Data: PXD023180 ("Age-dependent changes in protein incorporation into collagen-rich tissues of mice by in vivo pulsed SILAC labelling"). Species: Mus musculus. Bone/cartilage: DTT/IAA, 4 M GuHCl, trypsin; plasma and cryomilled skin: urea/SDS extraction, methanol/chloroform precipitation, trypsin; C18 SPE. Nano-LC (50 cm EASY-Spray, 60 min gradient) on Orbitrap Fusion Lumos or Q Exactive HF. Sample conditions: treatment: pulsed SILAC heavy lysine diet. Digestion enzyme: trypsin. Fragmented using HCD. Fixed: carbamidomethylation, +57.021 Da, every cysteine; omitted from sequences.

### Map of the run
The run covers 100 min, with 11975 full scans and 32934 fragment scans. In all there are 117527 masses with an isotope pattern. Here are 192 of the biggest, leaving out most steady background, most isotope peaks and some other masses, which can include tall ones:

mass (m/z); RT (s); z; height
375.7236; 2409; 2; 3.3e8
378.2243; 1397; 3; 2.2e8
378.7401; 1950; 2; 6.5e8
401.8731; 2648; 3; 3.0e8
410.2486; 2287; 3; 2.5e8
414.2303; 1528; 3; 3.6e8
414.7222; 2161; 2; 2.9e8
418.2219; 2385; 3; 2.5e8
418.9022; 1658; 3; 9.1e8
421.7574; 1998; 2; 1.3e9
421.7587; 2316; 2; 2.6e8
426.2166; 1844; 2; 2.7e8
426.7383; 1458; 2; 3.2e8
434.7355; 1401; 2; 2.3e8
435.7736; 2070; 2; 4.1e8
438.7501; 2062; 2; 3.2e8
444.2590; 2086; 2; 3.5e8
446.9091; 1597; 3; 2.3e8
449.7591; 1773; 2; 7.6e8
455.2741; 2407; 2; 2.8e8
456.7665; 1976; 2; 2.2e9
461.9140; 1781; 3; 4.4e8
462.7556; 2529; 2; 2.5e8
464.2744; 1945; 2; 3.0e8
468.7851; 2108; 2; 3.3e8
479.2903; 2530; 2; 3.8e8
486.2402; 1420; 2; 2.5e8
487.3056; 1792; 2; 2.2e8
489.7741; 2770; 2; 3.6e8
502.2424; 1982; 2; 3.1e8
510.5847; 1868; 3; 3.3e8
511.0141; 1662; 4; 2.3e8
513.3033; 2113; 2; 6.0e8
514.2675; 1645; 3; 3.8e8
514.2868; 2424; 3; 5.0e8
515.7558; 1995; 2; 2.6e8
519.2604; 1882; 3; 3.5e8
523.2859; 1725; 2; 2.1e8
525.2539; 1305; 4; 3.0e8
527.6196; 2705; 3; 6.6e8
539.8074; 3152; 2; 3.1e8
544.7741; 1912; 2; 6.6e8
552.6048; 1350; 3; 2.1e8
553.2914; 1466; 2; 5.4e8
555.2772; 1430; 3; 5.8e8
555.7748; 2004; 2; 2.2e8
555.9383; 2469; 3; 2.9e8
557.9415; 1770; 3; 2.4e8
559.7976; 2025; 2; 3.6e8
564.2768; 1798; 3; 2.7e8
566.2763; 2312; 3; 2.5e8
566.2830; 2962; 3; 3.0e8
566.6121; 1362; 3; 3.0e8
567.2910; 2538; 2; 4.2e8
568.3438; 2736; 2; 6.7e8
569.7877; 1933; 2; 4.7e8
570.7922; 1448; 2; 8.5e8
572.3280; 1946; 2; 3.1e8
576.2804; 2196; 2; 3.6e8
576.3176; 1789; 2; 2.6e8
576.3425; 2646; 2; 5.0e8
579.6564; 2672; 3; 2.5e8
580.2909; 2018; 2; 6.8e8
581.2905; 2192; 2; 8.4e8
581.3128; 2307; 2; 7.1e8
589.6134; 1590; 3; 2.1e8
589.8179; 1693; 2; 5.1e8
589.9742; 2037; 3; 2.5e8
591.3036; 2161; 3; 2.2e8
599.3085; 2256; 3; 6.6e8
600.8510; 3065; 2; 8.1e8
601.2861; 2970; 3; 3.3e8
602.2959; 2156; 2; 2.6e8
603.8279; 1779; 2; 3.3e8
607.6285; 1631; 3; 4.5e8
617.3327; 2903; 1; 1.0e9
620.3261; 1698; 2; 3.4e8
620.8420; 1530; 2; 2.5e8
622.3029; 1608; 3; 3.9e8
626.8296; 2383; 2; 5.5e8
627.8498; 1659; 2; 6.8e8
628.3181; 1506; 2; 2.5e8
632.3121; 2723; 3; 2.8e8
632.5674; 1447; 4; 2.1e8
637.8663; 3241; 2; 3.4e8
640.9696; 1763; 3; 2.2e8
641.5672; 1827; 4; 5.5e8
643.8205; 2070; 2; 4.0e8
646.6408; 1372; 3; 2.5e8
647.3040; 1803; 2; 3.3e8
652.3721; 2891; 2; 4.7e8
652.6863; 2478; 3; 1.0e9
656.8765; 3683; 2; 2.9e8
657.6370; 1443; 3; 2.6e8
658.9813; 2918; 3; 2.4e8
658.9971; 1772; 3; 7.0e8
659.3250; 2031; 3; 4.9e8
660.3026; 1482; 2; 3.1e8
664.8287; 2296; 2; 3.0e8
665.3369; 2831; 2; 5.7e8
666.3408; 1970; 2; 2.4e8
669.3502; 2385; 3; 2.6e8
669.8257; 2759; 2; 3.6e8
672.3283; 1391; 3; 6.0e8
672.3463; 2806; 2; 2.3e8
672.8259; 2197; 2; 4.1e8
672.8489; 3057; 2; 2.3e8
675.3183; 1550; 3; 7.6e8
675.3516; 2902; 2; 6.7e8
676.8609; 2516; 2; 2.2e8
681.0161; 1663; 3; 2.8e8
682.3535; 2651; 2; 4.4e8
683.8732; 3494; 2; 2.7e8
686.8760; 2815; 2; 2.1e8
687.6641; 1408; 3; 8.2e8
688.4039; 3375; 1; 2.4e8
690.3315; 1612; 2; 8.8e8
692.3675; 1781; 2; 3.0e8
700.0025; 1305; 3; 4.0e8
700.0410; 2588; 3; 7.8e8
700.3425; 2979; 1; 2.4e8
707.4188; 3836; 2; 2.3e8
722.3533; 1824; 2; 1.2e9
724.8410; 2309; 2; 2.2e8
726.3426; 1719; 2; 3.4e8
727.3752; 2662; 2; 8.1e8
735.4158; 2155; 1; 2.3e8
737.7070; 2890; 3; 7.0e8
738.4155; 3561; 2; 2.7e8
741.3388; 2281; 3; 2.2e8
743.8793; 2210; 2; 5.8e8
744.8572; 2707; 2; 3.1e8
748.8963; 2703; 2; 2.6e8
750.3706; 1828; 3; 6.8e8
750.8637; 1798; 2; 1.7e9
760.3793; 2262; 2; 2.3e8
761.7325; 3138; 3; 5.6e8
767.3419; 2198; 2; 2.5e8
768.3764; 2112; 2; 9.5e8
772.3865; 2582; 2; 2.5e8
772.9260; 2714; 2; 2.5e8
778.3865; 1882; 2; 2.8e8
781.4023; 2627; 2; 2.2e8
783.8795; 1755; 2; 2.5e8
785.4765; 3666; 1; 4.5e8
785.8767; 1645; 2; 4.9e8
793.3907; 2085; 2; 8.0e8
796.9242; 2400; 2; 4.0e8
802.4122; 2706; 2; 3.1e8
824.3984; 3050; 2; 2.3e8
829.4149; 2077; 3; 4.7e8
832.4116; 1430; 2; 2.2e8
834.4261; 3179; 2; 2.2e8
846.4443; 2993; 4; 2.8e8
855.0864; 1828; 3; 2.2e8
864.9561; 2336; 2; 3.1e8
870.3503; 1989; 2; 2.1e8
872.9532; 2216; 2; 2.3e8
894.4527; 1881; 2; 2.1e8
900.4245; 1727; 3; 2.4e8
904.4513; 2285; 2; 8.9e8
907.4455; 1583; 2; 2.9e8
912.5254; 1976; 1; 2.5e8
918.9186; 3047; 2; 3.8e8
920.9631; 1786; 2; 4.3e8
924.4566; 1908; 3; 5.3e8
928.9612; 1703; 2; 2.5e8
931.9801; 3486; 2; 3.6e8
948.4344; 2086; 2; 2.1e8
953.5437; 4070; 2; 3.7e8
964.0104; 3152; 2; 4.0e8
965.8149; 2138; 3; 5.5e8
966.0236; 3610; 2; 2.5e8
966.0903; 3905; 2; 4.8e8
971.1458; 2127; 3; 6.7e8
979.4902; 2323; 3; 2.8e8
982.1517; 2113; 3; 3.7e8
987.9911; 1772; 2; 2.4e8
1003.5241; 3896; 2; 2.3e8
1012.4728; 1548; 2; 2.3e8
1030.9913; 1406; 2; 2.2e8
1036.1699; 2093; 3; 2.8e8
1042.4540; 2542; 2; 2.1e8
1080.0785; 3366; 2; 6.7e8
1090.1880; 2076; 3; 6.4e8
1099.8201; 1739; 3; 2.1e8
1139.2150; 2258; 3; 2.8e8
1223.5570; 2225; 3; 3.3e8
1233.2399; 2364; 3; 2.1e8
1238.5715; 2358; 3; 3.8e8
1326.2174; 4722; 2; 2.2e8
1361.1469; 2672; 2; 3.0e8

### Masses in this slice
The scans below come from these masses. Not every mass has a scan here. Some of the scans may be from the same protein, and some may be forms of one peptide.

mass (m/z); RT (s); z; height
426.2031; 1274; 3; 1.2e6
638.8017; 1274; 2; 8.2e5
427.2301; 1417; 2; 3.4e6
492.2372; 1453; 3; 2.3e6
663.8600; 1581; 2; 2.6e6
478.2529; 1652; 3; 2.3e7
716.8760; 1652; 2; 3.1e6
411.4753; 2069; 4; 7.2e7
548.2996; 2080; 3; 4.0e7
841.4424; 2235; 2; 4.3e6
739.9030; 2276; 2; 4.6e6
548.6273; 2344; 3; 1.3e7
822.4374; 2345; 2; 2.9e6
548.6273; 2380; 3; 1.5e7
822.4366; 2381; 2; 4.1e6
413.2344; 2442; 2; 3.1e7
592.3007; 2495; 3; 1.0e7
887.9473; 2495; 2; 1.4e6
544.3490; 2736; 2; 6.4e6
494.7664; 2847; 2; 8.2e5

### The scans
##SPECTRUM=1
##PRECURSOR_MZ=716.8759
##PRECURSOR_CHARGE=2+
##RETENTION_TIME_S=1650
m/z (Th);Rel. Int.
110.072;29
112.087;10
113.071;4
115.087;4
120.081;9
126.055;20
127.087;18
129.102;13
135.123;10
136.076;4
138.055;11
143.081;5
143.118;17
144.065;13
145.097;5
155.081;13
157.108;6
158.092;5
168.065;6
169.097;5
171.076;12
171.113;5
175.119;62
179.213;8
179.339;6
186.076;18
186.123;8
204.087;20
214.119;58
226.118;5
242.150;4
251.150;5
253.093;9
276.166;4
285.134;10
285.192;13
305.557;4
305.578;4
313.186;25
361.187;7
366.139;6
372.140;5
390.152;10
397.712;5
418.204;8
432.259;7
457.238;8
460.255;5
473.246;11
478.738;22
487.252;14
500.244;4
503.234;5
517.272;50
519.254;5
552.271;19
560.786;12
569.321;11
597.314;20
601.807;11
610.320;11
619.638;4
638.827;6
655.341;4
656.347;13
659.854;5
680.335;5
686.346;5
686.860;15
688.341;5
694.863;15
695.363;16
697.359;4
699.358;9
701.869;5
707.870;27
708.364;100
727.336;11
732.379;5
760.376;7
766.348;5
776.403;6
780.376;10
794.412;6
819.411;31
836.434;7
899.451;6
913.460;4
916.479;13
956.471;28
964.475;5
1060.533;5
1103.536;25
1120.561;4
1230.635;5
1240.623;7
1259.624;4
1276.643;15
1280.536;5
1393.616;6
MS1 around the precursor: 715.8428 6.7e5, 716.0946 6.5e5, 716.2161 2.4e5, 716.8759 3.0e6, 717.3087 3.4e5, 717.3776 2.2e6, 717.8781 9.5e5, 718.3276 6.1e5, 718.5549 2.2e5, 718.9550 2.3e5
Peak annotations:
ion	m/z
y1 +R	175.119
y2 +T	276.166
y5 +PGS	517.272
y7 +YR	836.434
y8++ +H	487.252
y9 +F	1120.561
y9++	560.786
y10++ +V	610.320
y11++ +V	659.854
b3 +GGV	214.119
b4 +V	313.186
b5 +F	460.255
b6 +H	597.314
b7 +Y	760.376
b8 +R	916.479
y1-H2O	157.108
y1-NH3	158.092
y5-NH3	500.244
y6-NH3	656.347
y7-NH3	819.411
y8-NH3	956.471
y8-NH3++	478.738
y9-NH3	1103.536
y9-NH3++	552.271
y10-NH3++	601.807
b8-NH3	899.451
b12-H2O	1240.623
a3	186.123
a4	285.192
a5	432.259
a6	569.321
a7	732.379
precursor-H2O++	707.870
precursor-NH3++	708.364
internal PG-CO	127.087
internal PG	155.081
internal FH	285.134
imm(H)	110.072
imm(R-NH3)	112.087
imm(F)	120.081
imm(Y)	136.076
Possible peptides:
#1 GGVVFHYRPGSTR [0.99]

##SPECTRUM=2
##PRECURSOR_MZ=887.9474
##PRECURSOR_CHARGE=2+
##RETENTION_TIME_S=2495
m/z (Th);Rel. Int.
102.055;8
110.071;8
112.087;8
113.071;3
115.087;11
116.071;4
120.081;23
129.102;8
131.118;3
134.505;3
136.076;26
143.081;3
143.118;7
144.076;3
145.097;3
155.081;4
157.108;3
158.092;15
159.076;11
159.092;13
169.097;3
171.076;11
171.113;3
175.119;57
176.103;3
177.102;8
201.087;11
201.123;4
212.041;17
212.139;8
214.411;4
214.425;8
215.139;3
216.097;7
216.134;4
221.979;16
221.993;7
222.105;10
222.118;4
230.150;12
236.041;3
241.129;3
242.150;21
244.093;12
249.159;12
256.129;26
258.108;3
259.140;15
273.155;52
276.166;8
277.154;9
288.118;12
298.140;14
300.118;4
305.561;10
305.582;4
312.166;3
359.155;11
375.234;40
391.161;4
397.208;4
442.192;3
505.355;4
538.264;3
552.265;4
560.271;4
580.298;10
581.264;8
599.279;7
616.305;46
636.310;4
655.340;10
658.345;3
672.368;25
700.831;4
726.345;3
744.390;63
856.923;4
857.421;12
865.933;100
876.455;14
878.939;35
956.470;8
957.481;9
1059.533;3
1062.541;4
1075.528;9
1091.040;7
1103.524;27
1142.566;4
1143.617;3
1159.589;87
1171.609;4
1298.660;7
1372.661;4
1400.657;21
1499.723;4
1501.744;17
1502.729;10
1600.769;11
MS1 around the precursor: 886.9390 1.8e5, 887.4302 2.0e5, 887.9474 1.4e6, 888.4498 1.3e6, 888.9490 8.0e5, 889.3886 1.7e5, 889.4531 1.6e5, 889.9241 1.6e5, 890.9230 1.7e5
Peak annotations:
ion	m/z
y1 +R	175.119
y2 +T	276.166
y3 +V	375.234
y6 +PAE	672.368
y8 +GF	876.455
y9 +W	1062.541
y10 +P	1159.589
y10++	580.298
y11++ +R	658.345
y13++ +AT	744.390
b2 +TG	159.076
b3 +E	288.118
b4 +A	359.155
b6 +TR	616.305
b10	1103.524
b10++	552.265
b12++ +PA	636.310
b13 +E	1400.657
b13++	700.831
b14 +V	1499.723
b15 +T	1600.769
y1-H2O	157.108
y1-NH3	158.092
y2-NH3	259.140
y6-NH3	655.340
y10-NH3	1142.566
y11-NH3	1298.660
b5-H2O	442.192
b6-NH3	599.279
a10	1075.528
a13	1372.661
precursor-H2O++	878.939
internal PA	169.097
internal EA	201.087
internal VT	201.123
internal GEA	258.108
internal PAE	298.140
internal PAEV	397.208
imm(E)	102.055
imm(R-NH3)	112.087
imm(F)	120.081
imm(W)	159.092
Possible peptides:
#1 TGEATRPWGFPAEVTR [0.99]

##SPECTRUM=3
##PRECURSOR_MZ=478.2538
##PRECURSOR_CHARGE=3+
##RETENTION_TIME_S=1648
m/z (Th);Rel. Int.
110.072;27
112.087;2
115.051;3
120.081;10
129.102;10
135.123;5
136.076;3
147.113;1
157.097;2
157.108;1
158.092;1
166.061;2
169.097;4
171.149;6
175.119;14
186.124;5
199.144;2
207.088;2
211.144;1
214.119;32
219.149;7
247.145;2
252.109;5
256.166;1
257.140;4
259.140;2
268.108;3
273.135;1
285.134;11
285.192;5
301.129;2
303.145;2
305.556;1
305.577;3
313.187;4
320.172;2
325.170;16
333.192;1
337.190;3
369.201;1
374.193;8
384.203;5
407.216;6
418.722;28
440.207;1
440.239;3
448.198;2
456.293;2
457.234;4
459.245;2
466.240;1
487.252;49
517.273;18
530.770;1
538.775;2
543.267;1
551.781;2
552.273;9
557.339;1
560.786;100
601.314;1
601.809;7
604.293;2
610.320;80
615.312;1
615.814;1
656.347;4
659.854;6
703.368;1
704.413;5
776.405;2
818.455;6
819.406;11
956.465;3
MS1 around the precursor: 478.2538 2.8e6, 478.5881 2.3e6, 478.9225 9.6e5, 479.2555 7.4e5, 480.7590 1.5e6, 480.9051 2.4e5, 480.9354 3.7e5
Same neutral mass as scan 1, in a different charge state and at about the same time. Recurring here: scan 1's b3, b4, y1, y5, y8++, y9++, y10++ and y11++.
Peak annotations:
ion	m/z
y1 +R	175.119
y5	517.273
y5++	259.140
y6++ +R	337.190
y7++ +Y	418.722
y8++ +H	487.252
y9++ +F	560.786
y10++ +V	610.320
y10+++	407.216
y11++ +V	659.854
y11+++	440.239
y12+++ +G	459.245
b2 +GG	115.051
b3 +V	214.119
b4 +V	313.187
y1-H2O	157.108
y1-NH3	158.092
y6-NH3	656.347
y7-NH3	819.406
y8-NH3	956.465
y9-H2O++	551.781
y9-NH3++	552.273
y10-H2O++	601.314
y10-NH3++	601.809
a3	186.124
a4	285.192
internal GV-CO	129.102
internal GV	157.097
internal VV-CO	171.149
internal VV	199.144
internal VF-CO	219.149
internal VF	247.145
internal GVV	256.166
internal FH-CO	257.140
internal HY-CO	273.135
internal FH	285.134
internal HY	301.129
internal YR	320.172
internal VFH	384.203
internal FHY	448.198
internal HYR	457.234
imm(H)	110.072
imm(R-NH3)	112.087
imm(F)	120.081
imm(Y)	136.076
Possible peptides:
#1 GGVVFHYRPGSTR [0.99]

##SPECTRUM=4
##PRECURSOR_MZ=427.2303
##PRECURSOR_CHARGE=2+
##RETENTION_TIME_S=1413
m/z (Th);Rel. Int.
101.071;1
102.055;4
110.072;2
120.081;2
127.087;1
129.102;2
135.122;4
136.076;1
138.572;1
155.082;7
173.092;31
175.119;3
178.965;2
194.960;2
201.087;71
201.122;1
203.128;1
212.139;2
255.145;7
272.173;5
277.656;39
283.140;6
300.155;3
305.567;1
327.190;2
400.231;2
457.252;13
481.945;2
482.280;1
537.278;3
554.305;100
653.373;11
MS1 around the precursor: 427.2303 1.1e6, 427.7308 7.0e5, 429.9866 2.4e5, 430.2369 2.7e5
Peak annotations:
ion	m/z
y1 +R	175.119
y2 +P	272.173
y3 +Q	400.231
y4 +G	457.252
y5 +P	554.305
y5++	277.656
y6 +V	653.373
y6++	327.190
b2 +AE	201.087
b3 +V	300.155
y2-NH3	255.145
y5-NH3	537.278
a2	173.092
internal PG-CO	127.087
internal PG	155.082
internal PGQ	283.140
imm(Q)	101.071
imm(E)	102.055
Possible peptides:
#1 AEVPGQPR [0.99]

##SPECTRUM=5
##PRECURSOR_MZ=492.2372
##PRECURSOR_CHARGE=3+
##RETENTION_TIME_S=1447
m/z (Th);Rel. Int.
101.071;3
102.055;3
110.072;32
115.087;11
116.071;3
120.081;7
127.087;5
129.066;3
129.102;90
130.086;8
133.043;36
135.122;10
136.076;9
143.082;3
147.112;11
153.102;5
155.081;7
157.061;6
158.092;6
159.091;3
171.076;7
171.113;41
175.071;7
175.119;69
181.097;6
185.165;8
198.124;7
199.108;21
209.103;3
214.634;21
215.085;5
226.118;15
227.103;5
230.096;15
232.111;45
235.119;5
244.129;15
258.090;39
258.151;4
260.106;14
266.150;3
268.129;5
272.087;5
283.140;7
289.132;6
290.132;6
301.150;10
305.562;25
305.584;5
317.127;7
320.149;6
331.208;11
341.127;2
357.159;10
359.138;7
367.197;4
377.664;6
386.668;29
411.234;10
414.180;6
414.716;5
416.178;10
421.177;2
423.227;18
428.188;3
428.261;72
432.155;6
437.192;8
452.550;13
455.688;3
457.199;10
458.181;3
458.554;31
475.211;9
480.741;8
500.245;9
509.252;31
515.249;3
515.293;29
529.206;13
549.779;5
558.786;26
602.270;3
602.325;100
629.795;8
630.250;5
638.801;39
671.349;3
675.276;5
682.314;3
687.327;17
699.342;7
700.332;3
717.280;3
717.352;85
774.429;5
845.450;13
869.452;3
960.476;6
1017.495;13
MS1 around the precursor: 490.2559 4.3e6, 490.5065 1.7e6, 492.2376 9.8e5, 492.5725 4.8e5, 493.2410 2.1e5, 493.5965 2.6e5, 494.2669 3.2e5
Peak annotations:
ion	m/z
y1 +R	175.119
y3 +GV	331.208
y4 +P	428.261
y4++	214.634
y5 +S	515.293
y5++	258.151
y6 +S	602.325
y7 +D	717.352
y8 +K	845.450
y8++	423.227
y9 +D	960.476
y9++	480.741
y10 +G	1017.495
y10++	509.252
y11++ +V	558.786
y12++ +C	638.801
y13++ +P	687.327
y13+++	458.554
b2 +TP	199.108
b3 +C	359.138
b6 +VGD	630.250
b8++ +KD	437.192
y1-NH3	158.092
y4-NH3	411.234
y7-H2O	699.342
y7-NH3	700.332
y8-NH3++	414.716
y10-H2O++	500.245
y11-H2O++	549.779
y12-H2O++	629.795
b2-H2O	181.097
b3-H2O	341.127
b8-H2O++	428.188
a2	171.113
internal PG-CO	127.087
internal PG	155.081
internal SS-H2O	157.061
internal SS	175.071
internal PC-CO	230.096
internal CV-CO	232.111
internal DK	244.129
internal PC	258.090
internal CV	260.106
internal GDK	301.150
internal CVG	317.127
internal PCV	357.159
internal PCVG	414.180
internal GDKD	416.178
internal CVGD	432.155
internal PCVGD	529.206
imm(C(cam))	133.043
Possible peptides:
#1 TPCVGDKDSSPGVR [0.99]

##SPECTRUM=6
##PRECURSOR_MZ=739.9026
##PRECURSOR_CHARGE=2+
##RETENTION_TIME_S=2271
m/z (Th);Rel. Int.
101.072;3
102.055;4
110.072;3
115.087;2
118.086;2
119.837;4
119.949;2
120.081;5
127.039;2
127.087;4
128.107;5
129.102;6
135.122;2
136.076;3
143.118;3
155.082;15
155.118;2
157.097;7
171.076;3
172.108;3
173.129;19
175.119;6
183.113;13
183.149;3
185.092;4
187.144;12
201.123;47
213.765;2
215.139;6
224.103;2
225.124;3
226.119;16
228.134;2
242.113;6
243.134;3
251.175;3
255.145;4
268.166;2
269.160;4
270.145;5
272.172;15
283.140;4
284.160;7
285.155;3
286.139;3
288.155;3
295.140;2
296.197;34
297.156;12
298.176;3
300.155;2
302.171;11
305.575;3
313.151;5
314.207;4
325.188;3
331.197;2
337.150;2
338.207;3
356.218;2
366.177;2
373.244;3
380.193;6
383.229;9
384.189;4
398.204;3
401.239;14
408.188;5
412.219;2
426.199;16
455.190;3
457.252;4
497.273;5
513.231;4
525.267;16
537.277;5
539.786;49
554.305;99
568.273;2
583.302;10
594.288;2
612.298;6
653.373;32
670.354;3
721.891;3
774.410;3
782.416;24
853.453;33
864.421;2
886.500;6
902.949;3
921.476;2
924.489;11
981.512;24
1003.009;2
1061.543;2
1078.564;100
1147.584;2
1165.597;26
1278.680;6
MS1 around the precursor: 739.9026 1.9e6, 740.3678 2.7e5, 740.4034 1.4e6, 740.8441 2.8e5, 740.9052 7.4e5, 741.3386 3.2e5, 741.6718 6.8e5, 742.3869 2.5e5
Against scan 4, the neutral mass is about 625.34 Da heavier. The peaks in common include that scan's y1, y2, y4, y5 and y6.
Peak annotations:
ion	m/z
y1 +R	175.119
y2 +P	272.172
y4 +GQ	457.252
y5 +P	554.305
y6 +V	653.373
y7 +E	782.416
y8 +A	853.453
y9 +A	924.489
y10 +G	981.512
y11 +P	1078.564
y11++	539.786
y12 +S	1165.597
y12++	583.302
y13 +I	1278.680
b2 +VT	201.123
b3 +I	314.207
b4 +S	401.239
y2-NH3	255.145
y5-NH3	537.277
y12-H2O	1147.584
b2-H2O	183.113
b3-H2O	296.197
b4-H2O	383.229
a2	173.129
a4	373.244
internal PG-CO	127.087
internal PG	155.082
internal SP-CO	157.097
internal SP	185.092
internal TI-CO	187.144
internal TI	215.139
internal SPG-H2O	224.103
internal QP	226.119
internal SPG	242.113
internal PGQ	283.140
internal TIS-H2O	284.160
internal PGAA	297.156
internal ISP	298.176
internal AEV	300.155
internal TIS	302.171
internal SPGA	313.151
internal PGQP	380.193
internal PGAAE	426.199
internal PGAAEV	525.267
imm(Q)	101.072
imm(E)	102.055
Possible peptides:
#1 VTISPGAAEVPGQPR [0.99]

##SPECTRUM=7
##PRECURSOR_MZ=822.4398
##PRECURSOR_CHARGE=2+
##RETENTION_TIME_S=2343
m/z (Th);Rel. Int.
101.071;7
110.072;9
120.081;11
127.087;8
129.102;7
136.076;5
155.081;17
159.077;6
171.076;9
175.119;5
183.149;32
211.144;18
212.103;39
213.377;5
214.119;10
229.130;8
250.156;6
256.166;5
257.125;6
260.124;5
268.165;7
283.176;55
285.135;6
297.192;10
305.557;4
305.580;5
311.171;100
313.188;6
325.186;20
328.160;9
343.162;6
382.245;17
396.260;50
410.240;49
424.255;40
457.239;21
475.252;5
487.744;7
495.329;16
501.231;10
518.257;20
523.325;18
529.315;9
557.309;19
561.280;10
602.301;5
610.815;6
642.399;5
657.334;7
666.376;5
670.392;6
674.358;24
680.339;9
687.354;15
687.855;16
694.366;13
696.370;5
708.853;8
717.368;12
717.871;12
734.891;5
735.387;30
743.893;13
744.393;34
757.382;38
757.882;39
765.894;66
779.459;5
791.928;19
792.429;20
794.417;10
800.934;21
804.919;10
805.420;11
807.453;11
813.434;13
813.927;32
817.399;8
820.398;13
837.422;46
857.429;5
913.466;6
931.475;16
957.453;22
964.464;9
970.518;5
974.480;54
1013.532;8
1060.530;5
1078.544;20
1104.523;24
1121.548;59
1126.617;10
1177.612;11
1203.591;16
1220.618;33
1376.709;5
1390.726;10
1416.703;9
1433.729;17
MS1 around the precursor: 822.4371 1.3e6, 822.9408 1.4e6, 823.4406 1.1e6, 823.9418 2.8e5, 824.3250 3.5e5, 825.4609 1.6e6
Peak annotations:
ion	m/z
y5	518.257
y6 +R	674.358
y7 +Y	837.422
y8 +H	974.480
y8++	487.744
y9 +F	1121.548
y9++	561.280
y10 +V	1220.618
y10++	610.815
y12 +GV	1376.709
y13 +G	1433.729
y13++	717.368
y14++ +P	765.894
b2 +LP	211.144
b3 +G	268.165
b4 +G	325.186
b5 +V	424.255
b6 +V	523.325
b7 +F	670.392
b8 +H	807.453
b9 +Y	970.518
b10 +R	1126.617
b14++	734.891
y1-NH3	159.077
y2-NH3	260.124
y5-NH3	501.231
y6-NH3	657.334
y7-NH3	820.398
y8-NH3	957.453
y9-NH3	1104.523
y10-NH3	1203.591
y10-NH3++	602.301
y12-NH3++	680.339
y13-NH3	1416.703
y13-NH3++	708.853
y14-NH3++	757.382
b3-H2O	250.156
a2	183.149
a4	297.192
a5	396.260
a6	495.329
a7	642.399
a8	779.459
precursor-H2O++	813.434
precursor-NH3++	813.927
internal PG-CO	127.087
internal PG	155.081
internal PGG	212.103
internal GGV	214.119
internal GVV	256.166
internal FH	285.135
internal PGGV	311.171
internal GGVV	313.188
internal PGST	343.162
internal PGGVV	410.240
internal PGGVVF	557.309
imm(H)	110.072
imm(F)	120.081
imm(Y)	136.076
y13++ 13C	717.871
y14-NH3++ 13C	757.882
Possible peptides:
#1 LPGGVVFHYRPGSTR[+0.9840] [0.85]

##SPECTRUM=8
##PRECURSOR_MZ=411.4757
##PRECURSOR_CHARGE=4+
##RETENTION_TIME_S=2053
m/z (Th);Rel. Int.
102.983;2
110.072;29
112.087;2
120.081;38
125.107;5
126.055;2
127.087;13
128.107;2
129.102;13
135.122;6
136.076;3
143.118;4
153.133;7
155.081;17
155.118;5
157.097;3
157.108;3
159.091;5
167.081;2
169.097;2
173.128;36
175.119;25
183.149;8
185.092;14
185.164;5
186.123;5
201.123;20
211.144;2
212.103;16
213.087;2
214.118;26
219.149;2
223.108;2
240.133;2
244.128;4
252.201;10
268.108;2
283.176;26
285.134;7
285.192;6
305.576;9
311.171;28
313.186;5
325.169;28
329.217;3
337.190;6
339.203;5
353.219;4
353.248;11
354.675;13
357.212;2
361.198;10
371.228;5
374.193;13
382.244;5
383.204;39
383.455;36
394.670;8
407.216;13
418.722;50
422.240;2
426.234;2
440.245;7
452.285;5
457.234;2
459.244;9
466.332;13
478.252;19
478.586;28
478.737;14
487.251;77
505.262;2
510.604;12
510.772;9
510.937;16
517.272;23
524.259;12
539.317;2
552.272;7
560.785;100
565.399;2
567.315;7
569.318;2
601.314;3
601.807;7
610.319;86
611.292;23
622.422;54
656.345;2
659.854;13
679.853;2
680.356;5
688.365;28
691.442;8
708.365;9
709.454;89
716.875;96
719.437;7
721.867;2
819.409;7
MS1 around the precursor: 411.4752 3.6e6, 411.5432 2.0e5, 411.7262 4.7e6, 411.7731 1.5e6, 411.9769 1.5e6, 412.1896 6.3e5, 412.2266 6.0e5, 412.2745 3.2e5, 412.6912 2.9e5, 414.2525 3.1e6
Relative to scan 7, this peptide measures about 0.99 Da lighter. The peaks in common include scan 7's b2. Shifted by that mass, divided by the ion's charge: scan 7's y5 to 517.272, y8++ to 487.251, y9++ to 560.785, y10++ to 610.319, y13++ to 716.875.
Peak annotations:
ion	m/z
y1 +R	175.119
y5	517.272
y6++ +R	337.190
y7++ +Y	418.722
y8++ +H	487.251
y8+++	325.169
y9++ +F	560.785
y9+++	374.193
y10++ +V	610.319
y10+++	407.216
y11++ +V	659.854
y12++ +G	688.365
y12+++	459.244
y13++ +G	716.875
y13+++	478.252
y14+++ +P	510.604
y14++++	383.204
b2 +LP	211.144
y1-H2O	157.108
y6-NH3	656.345
y7-NH3	819.409
y8-NH3++	478.737
y9-NH3++	552.272
y10-H2O++	601.314
y10-NH3++	601.807
y12-NH3++	679.853
y13-NH3++	708.365
a2	183.149
internal PG-CO	127.087
internal GV-CO	129.102
internal PG	155.081
internal GV	157.097
internal PGG	212.103
internal GGV	214.118
internal FH	285.134
internal PGGV	311.171
internal GGVV	313.186
imm(H)	110.072
imm(R-NH3)	112.087
imm(F)	120.081
imm(Y)	136.076
y14++++ 13C	383.455
y13+++ 13C	478.586
y14+++ 13C	510.937
Possible peptides:
#1 LPGGVVFHYRPGSTR [0.99]

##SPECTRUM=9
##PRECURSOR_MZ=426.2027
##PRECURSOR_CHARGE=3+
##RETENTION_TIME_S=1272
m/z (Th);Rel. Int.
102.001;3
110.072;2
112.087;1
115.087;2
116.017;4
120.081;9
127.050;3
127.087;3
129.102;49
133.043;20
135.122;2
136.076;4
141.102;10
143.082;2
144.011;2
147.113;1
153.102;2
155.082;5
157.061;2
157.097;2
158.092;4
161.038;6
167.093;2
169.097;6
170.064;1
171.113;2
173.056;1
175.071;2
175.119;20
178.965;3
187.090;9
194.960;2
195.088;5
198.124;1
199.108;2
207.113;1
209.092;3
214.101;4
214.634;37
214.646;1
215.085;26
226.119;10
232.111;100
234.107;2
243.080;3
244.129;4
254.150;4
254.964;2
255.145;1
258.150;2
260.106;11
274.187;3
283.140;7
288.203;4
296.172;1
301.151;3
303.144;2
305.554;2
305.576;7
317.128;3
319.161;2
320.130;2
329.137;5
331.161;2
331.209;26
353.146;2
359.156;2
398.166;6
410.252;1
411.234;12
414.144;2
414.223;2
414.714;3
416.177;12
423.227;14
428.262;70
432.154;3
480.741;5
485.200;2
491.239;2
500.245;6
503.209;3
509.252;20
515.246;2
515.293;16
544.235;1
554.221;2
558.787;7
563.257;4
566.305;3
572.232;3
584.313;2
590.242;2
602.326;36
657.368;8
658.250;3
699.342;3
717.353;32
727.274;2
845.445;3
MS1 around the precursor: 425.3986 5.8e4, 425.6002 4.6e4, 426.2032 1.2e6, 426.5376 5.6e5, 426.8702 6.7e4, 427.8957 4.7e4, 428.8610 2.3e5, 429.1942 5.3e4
Compared with scan 5, the neutral mass is about 198.10 Da lighter. Shared peaks include that scan's y5++, y6, y7, y8, y8++, y9++, y10++ and y11++. Shifted by that mass: scan 5's b6 to 432.154 (b4 here).
Peak annotations:
ion	m/z
y1 +R	175.119
y2 +V	274.187
y3 +G	331.209
y4 +P	428.262
y4++	214.634
y5 +S	515.293
y5++	258.150
y6 +S	602.326
y7 +D	717.353
y8 +K	845.445
y8++	423.227
y9++ +D	480.741
y10++ +G	509.252
y11++ +V	558.787
b2 +CV	260.106
b3 +G	317.128
b4 +D	432.154
y1-NH3	158.092
y4-H2O	410.252
y4-NH3	411.234
y6-H2O	584.313
y7-H2O	699.342
y8-H2O++	414.223
y8-NH3++	414.714
y10-H2O++	500.245
b4-H2O	414.144
b6-NH3	658.250
b6-H2O++	329.137
a1	133.043
a2	232.111
internal PG-CO	127.087
internal VG-CO	129.102
internal PG	155.082
internal SS-H2O	157.061
internal VG	157.097
internal GD	173.056
internal SS	175.071
internal DK	244.129
internal PGV	254.150
internal GDK	301.151
internal KDS	331.161
internal DKD	359.156
internal GDKD	416.177
imm(R-NH3)	112.087
Possible peptides:
#1 CVGDKDSSPGVR [0.99]

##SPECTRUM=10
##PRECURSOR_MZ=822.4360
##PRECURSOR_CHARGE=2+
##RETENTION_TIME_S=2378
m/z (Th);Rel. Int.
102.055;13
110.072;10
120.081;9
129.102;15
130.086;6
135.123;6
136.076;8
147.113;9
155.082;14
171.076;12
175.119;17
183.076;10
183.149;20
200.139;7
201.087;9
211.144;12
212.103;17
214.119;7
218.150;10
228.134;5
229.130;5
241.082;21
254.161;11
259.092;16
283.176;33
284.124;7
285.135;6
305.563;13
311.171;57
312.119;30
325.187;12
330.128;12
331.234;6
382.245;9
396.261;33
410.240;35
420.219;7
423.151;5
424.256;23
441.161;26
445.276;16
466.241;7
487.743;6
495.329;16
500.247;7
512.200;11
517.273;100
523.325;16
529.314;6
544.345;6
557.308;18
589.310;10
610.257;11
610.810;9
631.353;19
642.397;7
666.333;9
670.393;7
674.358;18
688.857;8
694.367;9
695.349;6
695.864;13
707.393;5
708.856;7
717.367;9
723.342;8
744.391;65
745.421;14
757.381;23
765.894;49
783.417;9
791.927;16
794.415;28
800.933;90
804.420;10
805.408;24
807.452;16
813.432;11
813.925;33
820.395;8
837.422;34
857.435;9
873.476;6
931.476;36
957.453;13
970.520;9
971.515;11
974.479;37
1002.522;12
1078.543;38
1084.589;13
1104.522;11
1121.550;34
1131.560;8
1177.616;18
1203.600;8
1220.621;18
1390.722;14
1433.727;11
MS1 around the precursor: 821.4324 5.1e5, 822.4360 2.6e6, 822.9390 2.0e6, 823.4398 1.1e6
The same precursor as scan 7. A modification may sit on another residue here, which would move the fragments between the two sites. The peaks in common include scan 7's y8, y8++, y9, y10, y10++, y13, y13++ and y14++.
Peak annotations:
ion	m/z
y1 +R	175.119
y4 +GST	420.219
y5 +P	517.273
y6 +R[+0.9840]	674.358
y7 +Y	837.422
y8 +H	974.479
y8++	487.743
y9 +F	1121.550
y10 +V	1220.621
y10++	610.810
y12++ +GV	688.857
y13 +G	1433.727
y13++	717.367
y14++ +P	765.894
b2 +LP	211.144
b4 +GG	325.187
b5 +V	424.256
b6 +V	523.325
b7 +F	670.393
b8 +H	807.452
b9 +Y	970.520
y5-NH3	500.247
y7-NH3	820.395
y8-NH3	957.453
y9-NH3	1104.522
y10-NH3	1203.600
y13-NH3++	708.856
y14-NH3++	757.381
a2	183.149
a5	396.261
a6	495.329
a7	642.397
precursor-H2O++	813.432
precursor-NH3++	813.925
internal PGG	212.103
internal GGV	214.119
internal PGGV	311.171
internal PGGVV	410.240
internal PGGVVF	557.308
imm(H)	110.072
imm(F)	120.081
imm(Y)	136.076
b9 13C	971.515
Possible peptides:
#1 LPGGVVFHYR[+0.9840]PGSTR [0.90]

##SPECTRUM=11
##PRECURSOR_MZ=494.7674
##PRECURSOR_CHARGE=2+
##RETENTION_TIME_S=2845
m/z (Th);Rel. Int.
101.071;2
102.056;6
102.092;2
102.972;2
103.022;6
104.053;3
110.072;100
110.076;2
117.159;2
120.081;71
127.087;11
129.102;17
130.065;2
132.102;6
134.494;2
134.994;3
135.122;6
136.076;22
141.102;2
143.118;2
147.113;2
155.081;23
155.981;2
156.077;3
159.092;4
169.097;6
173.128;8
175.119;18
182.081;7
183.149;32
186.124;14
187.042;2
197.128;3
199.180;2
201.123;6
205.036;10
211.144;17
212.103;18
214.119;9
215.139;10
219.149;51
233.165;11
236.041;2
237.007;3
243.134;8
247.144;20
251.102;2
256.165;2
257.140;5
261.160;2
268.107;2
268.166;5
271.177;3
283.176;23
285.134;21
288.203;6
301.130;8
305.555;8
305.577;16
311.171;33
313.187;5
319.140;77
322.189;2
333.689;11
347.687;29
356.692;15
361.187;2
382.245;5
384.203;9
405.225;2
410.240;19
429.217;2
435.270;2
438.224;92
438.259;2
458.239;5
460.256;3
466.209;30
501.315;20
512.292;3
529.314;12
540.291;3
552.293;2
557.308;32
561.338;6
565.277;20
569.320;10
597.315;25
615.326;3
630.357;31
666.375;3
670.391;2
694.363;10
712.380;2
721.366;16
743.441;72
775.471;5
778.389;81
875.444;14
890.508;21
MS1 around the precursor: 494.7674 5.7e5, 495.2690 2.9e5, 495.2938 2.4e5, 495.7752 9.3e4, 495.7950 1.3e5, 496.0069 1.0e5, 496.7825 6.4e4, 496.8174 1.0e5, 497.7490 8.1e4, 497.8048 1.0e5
Relative to scan 10, this peptide measures about 655.34 Da lighter. Recurring here: scan 10's b2 and b7. Moved by the same mass, divided by the ion's charge: that scan's y7 to 182.081 (y1 here), y8 to 319.140 (y2 here), y9 to 466.209 (y3 here), y10 to 565.277 (y4 here), y12++ to 361.187 (y6++ here).
Peak annotations:
ion	m/z
y1 +Y	182.081
y2 +H	319.140
y3 +F	466.209
y4 +V	565.277
y6 +GV	721.366
y6++	361.187
y7 +G	778.389
y8 +P	875.444
y8++	438.224
b2 +LP	211.144
b3 +G	268.166
b7	670.391
y2-H2O	301.130
a2	183.149
internal PG-CO	127.087
internal PG	155.081
internal PGG	212.103
internal GGV	214.119
internal VF-CO	219.149
internal VF	247.144
internal GVV	256.165
internal FH-CO	257.140
internal FH	285.134
internal PGGV	311.171
internal GGVV	313.187
internal VFH	384.203
internal PGGVV	410.240
internal PGGVVF	557.308
imm(H)	110.072
imm(F)	120.081
imm(Y)	136.076
Possible peptides:
#1 LPGGVVFHY [0.99]

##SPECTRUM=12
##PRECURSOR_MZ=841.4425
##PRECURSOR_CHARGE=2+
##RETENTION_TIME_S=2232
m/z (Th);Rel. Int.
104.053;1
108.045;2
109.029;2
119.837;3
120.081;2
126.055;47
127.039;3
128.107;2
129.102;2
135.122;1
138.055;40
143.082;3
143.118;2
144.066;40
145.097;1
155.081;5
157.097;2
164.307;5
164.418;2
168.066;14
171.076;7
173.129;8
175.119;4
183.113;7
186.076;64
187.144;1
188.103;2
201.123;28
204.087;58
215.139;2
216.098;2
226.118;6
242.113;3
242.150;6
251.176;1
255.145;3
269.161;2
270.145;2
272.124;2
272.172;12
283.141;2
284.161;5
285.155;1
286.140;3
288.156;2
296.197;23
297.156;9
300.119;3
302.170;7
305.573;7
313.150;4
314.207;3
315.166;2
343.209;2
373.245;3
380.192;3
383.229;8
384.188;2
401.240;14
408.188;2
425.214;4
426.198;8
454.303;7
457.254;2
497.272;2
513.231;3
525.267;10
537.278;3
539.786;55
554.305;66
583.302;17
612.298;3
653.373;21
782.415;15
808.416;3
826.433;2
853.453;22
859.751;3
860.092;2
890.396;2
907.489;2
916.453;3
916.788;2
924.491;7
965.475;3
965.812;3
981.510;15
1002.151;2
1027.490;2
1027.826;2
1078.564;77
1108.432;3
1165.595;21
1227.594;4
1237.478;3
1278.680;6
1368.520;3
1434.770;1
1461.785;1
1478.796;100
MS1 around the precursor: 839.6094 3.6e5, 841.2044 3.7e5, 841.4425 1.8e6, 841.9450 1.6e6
Peak annotations:
ion	m/z
y1 +R	175.119
y2 +P	272.172
y4 +GQ	457.254
y5 +P	554.305
y6 +V	653.373
y7 +E	782.415
y8 +A	853.453
y9 +A	924.491
y10 +G	981.510
y11 +P	1078.564
y11++	539.786
y12 +S	1165.595
y12++	583.302
y13 +I	1278.680
b2 +VT	201.123
b3 +I	314.207
b4 +S	401.240
b9	826.433
y2-NH3	255.145
y5-NH3	537.278
b2-H2O	183.113
b3-H2O	296.197
b4-H2O	383.229
b9-H2O	808.416
b10-H2O	907.489
a2	173.129
a4	373.245
HexNAc fragment	138.055
HexNAc fragment	144.066
HexNAc-2H2O	168.066
HexNAc-H2O	186.076
HexNAc	204.087
Y0	1478.796
internal AA	143.082
internal PG	155.081
internal TI-CO	187.144
internal TI	215.139
internal QP	226.118
internal SPG	242.113
internal AAE	272.124
internal PGQ	283.141
internal TIS-H2O	284.161
internal PGAA	297.156
internal TIS	302.170
internal SPGA	313.150
internal PGQP	380.192
internal PGAAE	426.198
internal PGAAEV	525.267
Possible peptides:
#1 VTISPGAAEVPGQPR with O-linked sugar of composition HexNAc1 (+203.079 Da) (unlocalised) [0.90]

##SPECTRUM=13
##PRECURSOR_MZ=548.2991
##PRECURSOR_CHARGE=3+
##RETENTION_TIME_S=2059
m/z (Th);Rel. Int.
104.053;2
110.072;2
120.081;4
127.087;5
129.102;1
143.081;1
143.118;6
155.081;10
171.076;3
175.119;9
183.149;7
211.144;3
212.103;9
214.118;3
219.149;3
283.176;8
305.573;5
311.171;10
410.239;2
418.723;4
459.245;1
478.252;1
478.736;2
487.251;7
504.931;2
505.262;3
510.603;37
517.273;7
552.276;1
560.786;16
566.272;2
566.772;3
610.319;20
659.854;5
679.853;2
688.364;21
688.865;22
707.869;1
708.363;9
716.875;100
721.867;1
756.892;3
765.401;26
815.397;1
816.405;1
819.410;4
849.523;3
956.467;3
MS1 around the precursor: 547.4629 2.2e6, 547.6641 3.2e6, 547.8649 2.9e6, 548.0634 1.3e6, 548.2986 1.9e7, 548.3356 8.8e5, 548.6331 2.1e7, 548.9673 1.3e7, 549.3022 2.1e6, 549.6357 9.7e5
Same neutral mass as scan 8, at another charge and at about the same time. Recurring here: scan 8's y9++, y10++, y11++, y12++, y12+++, y13++, y13+++ and y14+++.
Peak annotations:
ion	m/z
y1 +R	175.119
y5	517.273
y7++ +YR	418.723
y8++ +H	487.251
y9++ +F	560.786
y10++ +V	610.319
y11++ +V	659.854
y12++ +G	688.364
y12+++	459.245
y13++ +G	716.875
y13+++	478.252
y14++ +P	765.401
y14+++	510.603
b2 +LP	211.144
y7-NH3	819.410
y8-NH3	956.467
y8-NH3++	478.736
y9-NH3++	552.276
y12-NH3++	679.853
y13-H2O++	707.869
y13-NH3++	708.363
y14-NH3++	756.892
a2	183.149
internal PG-CO	127.087
internal PG	155.081
internal PGG	212.103
internal GGV	214.118
internal PGGV	311.171
internal PGGVV	410.239
imm(H)	110.072
imm(F)	120.081
y12++ 13C	688.865
Possible peptides:
#1 LPGGVVFHYRPGSTR [0.99]

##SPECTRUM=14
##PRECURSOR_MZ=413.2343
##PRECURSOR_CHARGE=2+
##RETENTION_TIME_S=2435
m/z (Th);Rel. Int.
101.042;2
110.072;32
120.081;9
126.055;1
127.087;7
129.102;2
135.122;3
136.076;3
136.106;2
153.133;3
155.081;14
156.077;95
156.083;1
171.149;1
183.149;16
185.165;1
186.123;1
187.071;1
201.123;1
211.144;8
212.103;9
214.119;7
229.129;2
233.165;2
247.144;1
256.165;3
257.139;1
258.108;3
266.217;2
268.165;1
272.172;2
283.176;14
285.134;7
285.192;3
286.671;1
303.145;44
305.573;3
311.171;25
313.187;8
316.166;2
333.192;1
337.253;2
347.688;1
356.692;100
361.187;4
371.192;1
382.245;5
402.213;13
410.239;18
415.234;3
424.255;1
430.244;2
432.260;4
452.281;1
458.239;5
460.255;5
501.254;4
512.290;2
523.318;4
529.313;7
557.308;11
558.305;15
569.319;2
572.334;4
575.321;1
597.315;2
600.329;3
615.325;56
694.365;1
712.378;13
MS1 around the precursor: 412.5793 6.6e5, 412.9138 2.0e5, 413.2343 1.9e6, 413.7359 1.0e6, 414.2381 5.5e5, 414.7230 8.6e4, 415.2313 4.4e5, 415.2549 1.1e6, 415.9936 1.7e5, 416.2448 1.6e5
Relative to scan 11, this peptide measures about 163.07 Da lighter. The peaks in common include that scan's b2 and b3. Moved by the same mass: that scan's y2 to 156.077 (y1 here), y3 to 303.145 (y2 here), y4 to 402.213 (y3 here), y6 to 558.305 (y5 here), y7 to 615.325 (y6 here).
Peak annotations:
ion	m/z
y1 +H	156.077
y2 +F	303.145
y3 +V	402.213
y5 +GV	558.305
y6 +G	615.325
y7 +P	712.378
y7++	356.692
b2 +LP	211.144
b3 +G	268.165
b5 +GV	424.255
b6 +V	523.318
y2-H2O	285.134
a2	183.149
internal PG-CO	127.087
internal PG	155.081
internal PGG	212.103
internal GGV	214.119
internal VF	247.144
internal GVV	256.165
internal PGGV	311.171
internal GGVV	313.187
internal PGGVV	410.239
internal PGGVVF	557.308
imm(H)	110.072
imm(F)	120.081
internal PG 13C	156.083
Possible peptides:
#1 LPGGVVFH [0.99]

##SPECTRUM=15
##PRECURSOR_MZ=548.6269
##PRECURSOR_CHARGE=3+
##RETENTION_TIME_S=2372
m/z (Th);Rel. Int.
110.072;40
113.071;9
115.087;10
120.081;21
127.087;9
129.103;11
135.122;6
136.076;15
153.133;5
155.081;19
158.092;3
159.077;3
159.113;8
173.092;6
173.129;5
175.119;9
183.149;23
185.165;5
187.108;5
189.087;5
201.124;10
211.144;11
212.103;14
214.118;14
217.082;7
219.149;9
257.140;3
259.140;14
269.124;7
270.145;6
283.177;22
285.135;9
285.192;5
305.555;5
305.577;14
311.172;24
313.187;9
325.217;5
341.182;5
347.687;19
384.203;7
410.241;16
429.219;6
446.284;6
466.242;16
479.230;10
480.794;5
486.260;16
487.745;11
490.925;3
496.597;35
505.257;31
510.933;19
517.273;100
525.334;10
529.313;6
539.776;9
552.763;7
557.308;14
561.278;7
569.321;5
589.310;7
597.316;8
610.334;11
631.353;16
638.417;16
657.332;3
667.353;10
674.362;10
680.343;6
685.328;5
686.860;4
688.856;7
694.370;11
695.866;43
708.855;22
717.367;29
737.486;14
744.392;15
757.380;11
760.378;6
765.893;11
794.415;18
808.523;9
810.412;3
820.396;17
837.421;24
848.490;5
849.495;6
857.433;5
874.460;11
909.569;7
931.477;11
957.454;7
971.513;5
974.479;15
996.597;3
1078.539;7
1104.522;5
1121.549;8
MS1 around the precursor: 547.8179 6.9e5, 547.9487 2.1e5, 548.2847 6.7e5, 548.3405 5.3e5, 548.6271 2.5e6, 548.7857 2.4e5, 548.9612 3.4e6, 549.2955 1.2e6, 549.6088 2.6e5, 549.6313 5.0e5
Same neutral mass as scan 10, at another charge and at about the same time. The peaks in common include scan 10's y6, y7, y8, y8++, y9, y12++, y13++ and y14++.
Peak annotations:
ion	m/z
y1 +R	175.119
y5	517.273
y5++	259.140
y6 +R[+0.9840]	674.362
y7 +Y	837.421
y8 +H	974.479
y8++	487.745
y9 +F	1121.549
y9++	561.278
y12++ +GVV	688.856
y13++ +G	717.367
y14++ +P	765.893
y14+++	510.933
b2 +LP	211.144
y1-NH3	158.092
y6-NH3	657.332
y7-NH3	820.396
y8-NH3	957.454
y8-NH3++	479.230
y9-NH3	1104.522
y9-NH3++	552.763
y12-NH3++	680.343
y13-NH3++	708.855
y14-NH3++	757.380
a2	183.149
internal PGG	212.103
internal GGV	214.118
internal PGGV	311.172
internal GGVV	313.187
internal VFH	384.203
internal PGGVV	410.241
internal PGGVVF	557.308
imm(H)	110.072
imm(F)	120.081
imm(Y)	136.076
Possible peptides:
#1 LPGGVVFHYR[+0.9840]PGSTR [0.90]

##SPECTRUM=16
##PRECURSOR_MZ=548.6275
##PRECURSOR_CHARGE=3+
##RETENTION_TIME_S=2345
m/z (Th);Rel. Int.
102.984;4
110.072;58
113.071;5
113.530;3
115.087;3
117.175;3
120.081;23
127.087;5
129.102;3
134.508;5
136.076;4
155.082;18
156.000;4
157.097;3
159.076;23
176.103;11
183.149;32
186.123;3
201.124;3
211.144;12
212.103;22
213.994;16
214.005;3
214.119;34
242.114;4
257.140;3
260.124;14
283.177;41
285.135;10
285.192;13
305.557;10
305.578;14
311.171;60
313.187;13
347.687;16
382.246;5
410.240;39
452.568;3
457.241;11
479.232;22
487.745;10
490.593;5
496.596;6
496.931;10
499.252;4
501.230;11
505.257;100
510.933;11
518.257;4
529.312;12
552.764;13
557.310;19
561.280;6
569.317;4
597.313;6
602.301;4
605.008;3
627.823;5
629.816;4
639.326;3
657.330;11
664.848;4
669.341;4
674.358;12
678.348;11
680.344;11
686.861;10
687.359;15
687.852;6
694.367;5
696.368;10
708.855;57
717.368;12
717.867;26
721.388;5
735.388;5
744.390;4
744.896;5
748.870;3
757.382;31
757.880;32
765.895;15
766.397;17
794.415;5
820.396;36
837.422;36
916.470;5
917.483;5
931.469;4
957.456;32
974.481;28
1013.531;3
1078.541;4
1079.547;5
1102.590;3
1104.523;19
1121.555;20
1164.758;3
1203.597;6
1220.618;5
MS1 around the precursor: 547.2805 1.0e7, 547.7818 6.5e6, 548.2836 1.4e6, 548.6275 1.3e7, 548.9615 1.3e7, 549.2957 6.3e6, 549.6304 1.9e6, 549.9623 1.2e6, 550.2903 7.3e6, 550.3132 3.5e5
Same precursor as scan 15 and at about the same time. A modification may sit on another residue here, which would move the fragments between the two sites. Recurring here: scan 15's y7, y8, y8++, y9, y9++, y13++, y14++ and y14+++.
Peak annotations:
ion	m/z
y1 +R[+0.9840]	176.103
y5	518.257
y6 +R	674.358
y7 +Y	837.422
y8 +H	974.481
y8++	487.745
y9 +F	1121.555
y9++	561.280
y10 +V	1220.618
y13++ +GGV	717.368
y14++ +P	765.895
y14+++	510.933
b2 +LP	211.144
y1-NH3	159.076
y2-NH3	260.124
y5-NH3	501.230
y6-NH3	657.330
y7-NH3	820.396
y8-NH3	957.456
y8-NH3++	479.232
y9-NH3	1104.523
y9-NH3++	552.764
y10-NH3	1203.597
y10-NH3++	602.301
y12-NH3++	680.344
y13-NH3++	708.855
y14-NH3++	757.382
a2	183.149
internal PG-CO	127.087
internal GV-CO	129.102
internal PG	155.082
internal GV	157.097
internal PGG	212.103
internal GGV	214.119
internal PGS	242.114
internal FH-CO	257.140
internal FH	285.135
internal PGGV	311.171
internal GGVV	313.187
internal PGGVV	410.240
internal PGGVVF	557.310
imm(H)	110.072
imm(F)	120.081
imm(Y)	136.076
y14-NH3++ 13C	757.880
y14++ 13C	766.397
Possible peptides:
#1 LPGGVVFHYRPGSTR[+0.9840] [0.90]

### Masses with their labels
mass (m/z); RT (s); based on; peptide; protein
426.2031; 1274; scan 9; CVGDKDSSPGVR; Acan
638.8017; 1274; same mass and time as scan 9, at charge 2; CVGDKDSSPGVR; Acan
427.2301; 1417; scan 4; AEVPGQPR; Acan
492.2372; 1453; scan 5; TPCVGDKDSSPGVR; Acan
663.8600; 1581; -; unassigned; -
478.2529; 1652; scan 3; GGVVFHYRPGSTR; Acan
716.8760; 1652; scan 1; GGVVFHYRPGSTR; Acan
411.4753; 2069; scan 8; LPGGVVFHYRPGSTR; Acan
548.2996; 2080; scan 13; LPGGVVFHYRPGSTR; Acan
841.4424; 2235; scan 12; VTISPGAAEVPGQPR, carrying O-linked sugar of composition HexNAc1 (+203.079 Da) at an undetermined site; Acan
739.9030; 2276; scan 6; VTISPGAAEVPGQPR; Acan
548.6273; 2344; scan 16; LPGGVVFHYRPGSTR[+0.9840]; Acan
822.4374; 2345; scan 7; LPGGVVFHYRPGSTR[+0.9840]; Acan
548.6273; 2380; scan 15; LPGGVVFHYR[+0.9840]PGSTR; Acan
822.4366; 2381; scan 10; LPGGVVFHYR[+0.9840]PGSTR; Acan
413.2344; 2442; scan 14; LPGGVVFH; Acan
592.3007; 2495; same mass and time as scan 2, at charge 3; TGEATRPWGFPAEVTR; Acan
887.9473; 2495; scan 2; TGEATRPWGFPAEVTR; Acan
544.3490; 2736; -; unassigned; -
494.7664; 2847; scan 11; LPGGVVFHY; Acan

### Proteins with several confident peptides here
- Scans 1, 2, 3, 4, 5, 6, 7, 8, 9, 10, 11, 12, 13, 14, 15 and 16: 9 peptides of Aggrecan core protein (Acan, Q61282). These scans cover residues 436-451, 468-497 and 552-565 of its 2132 residues.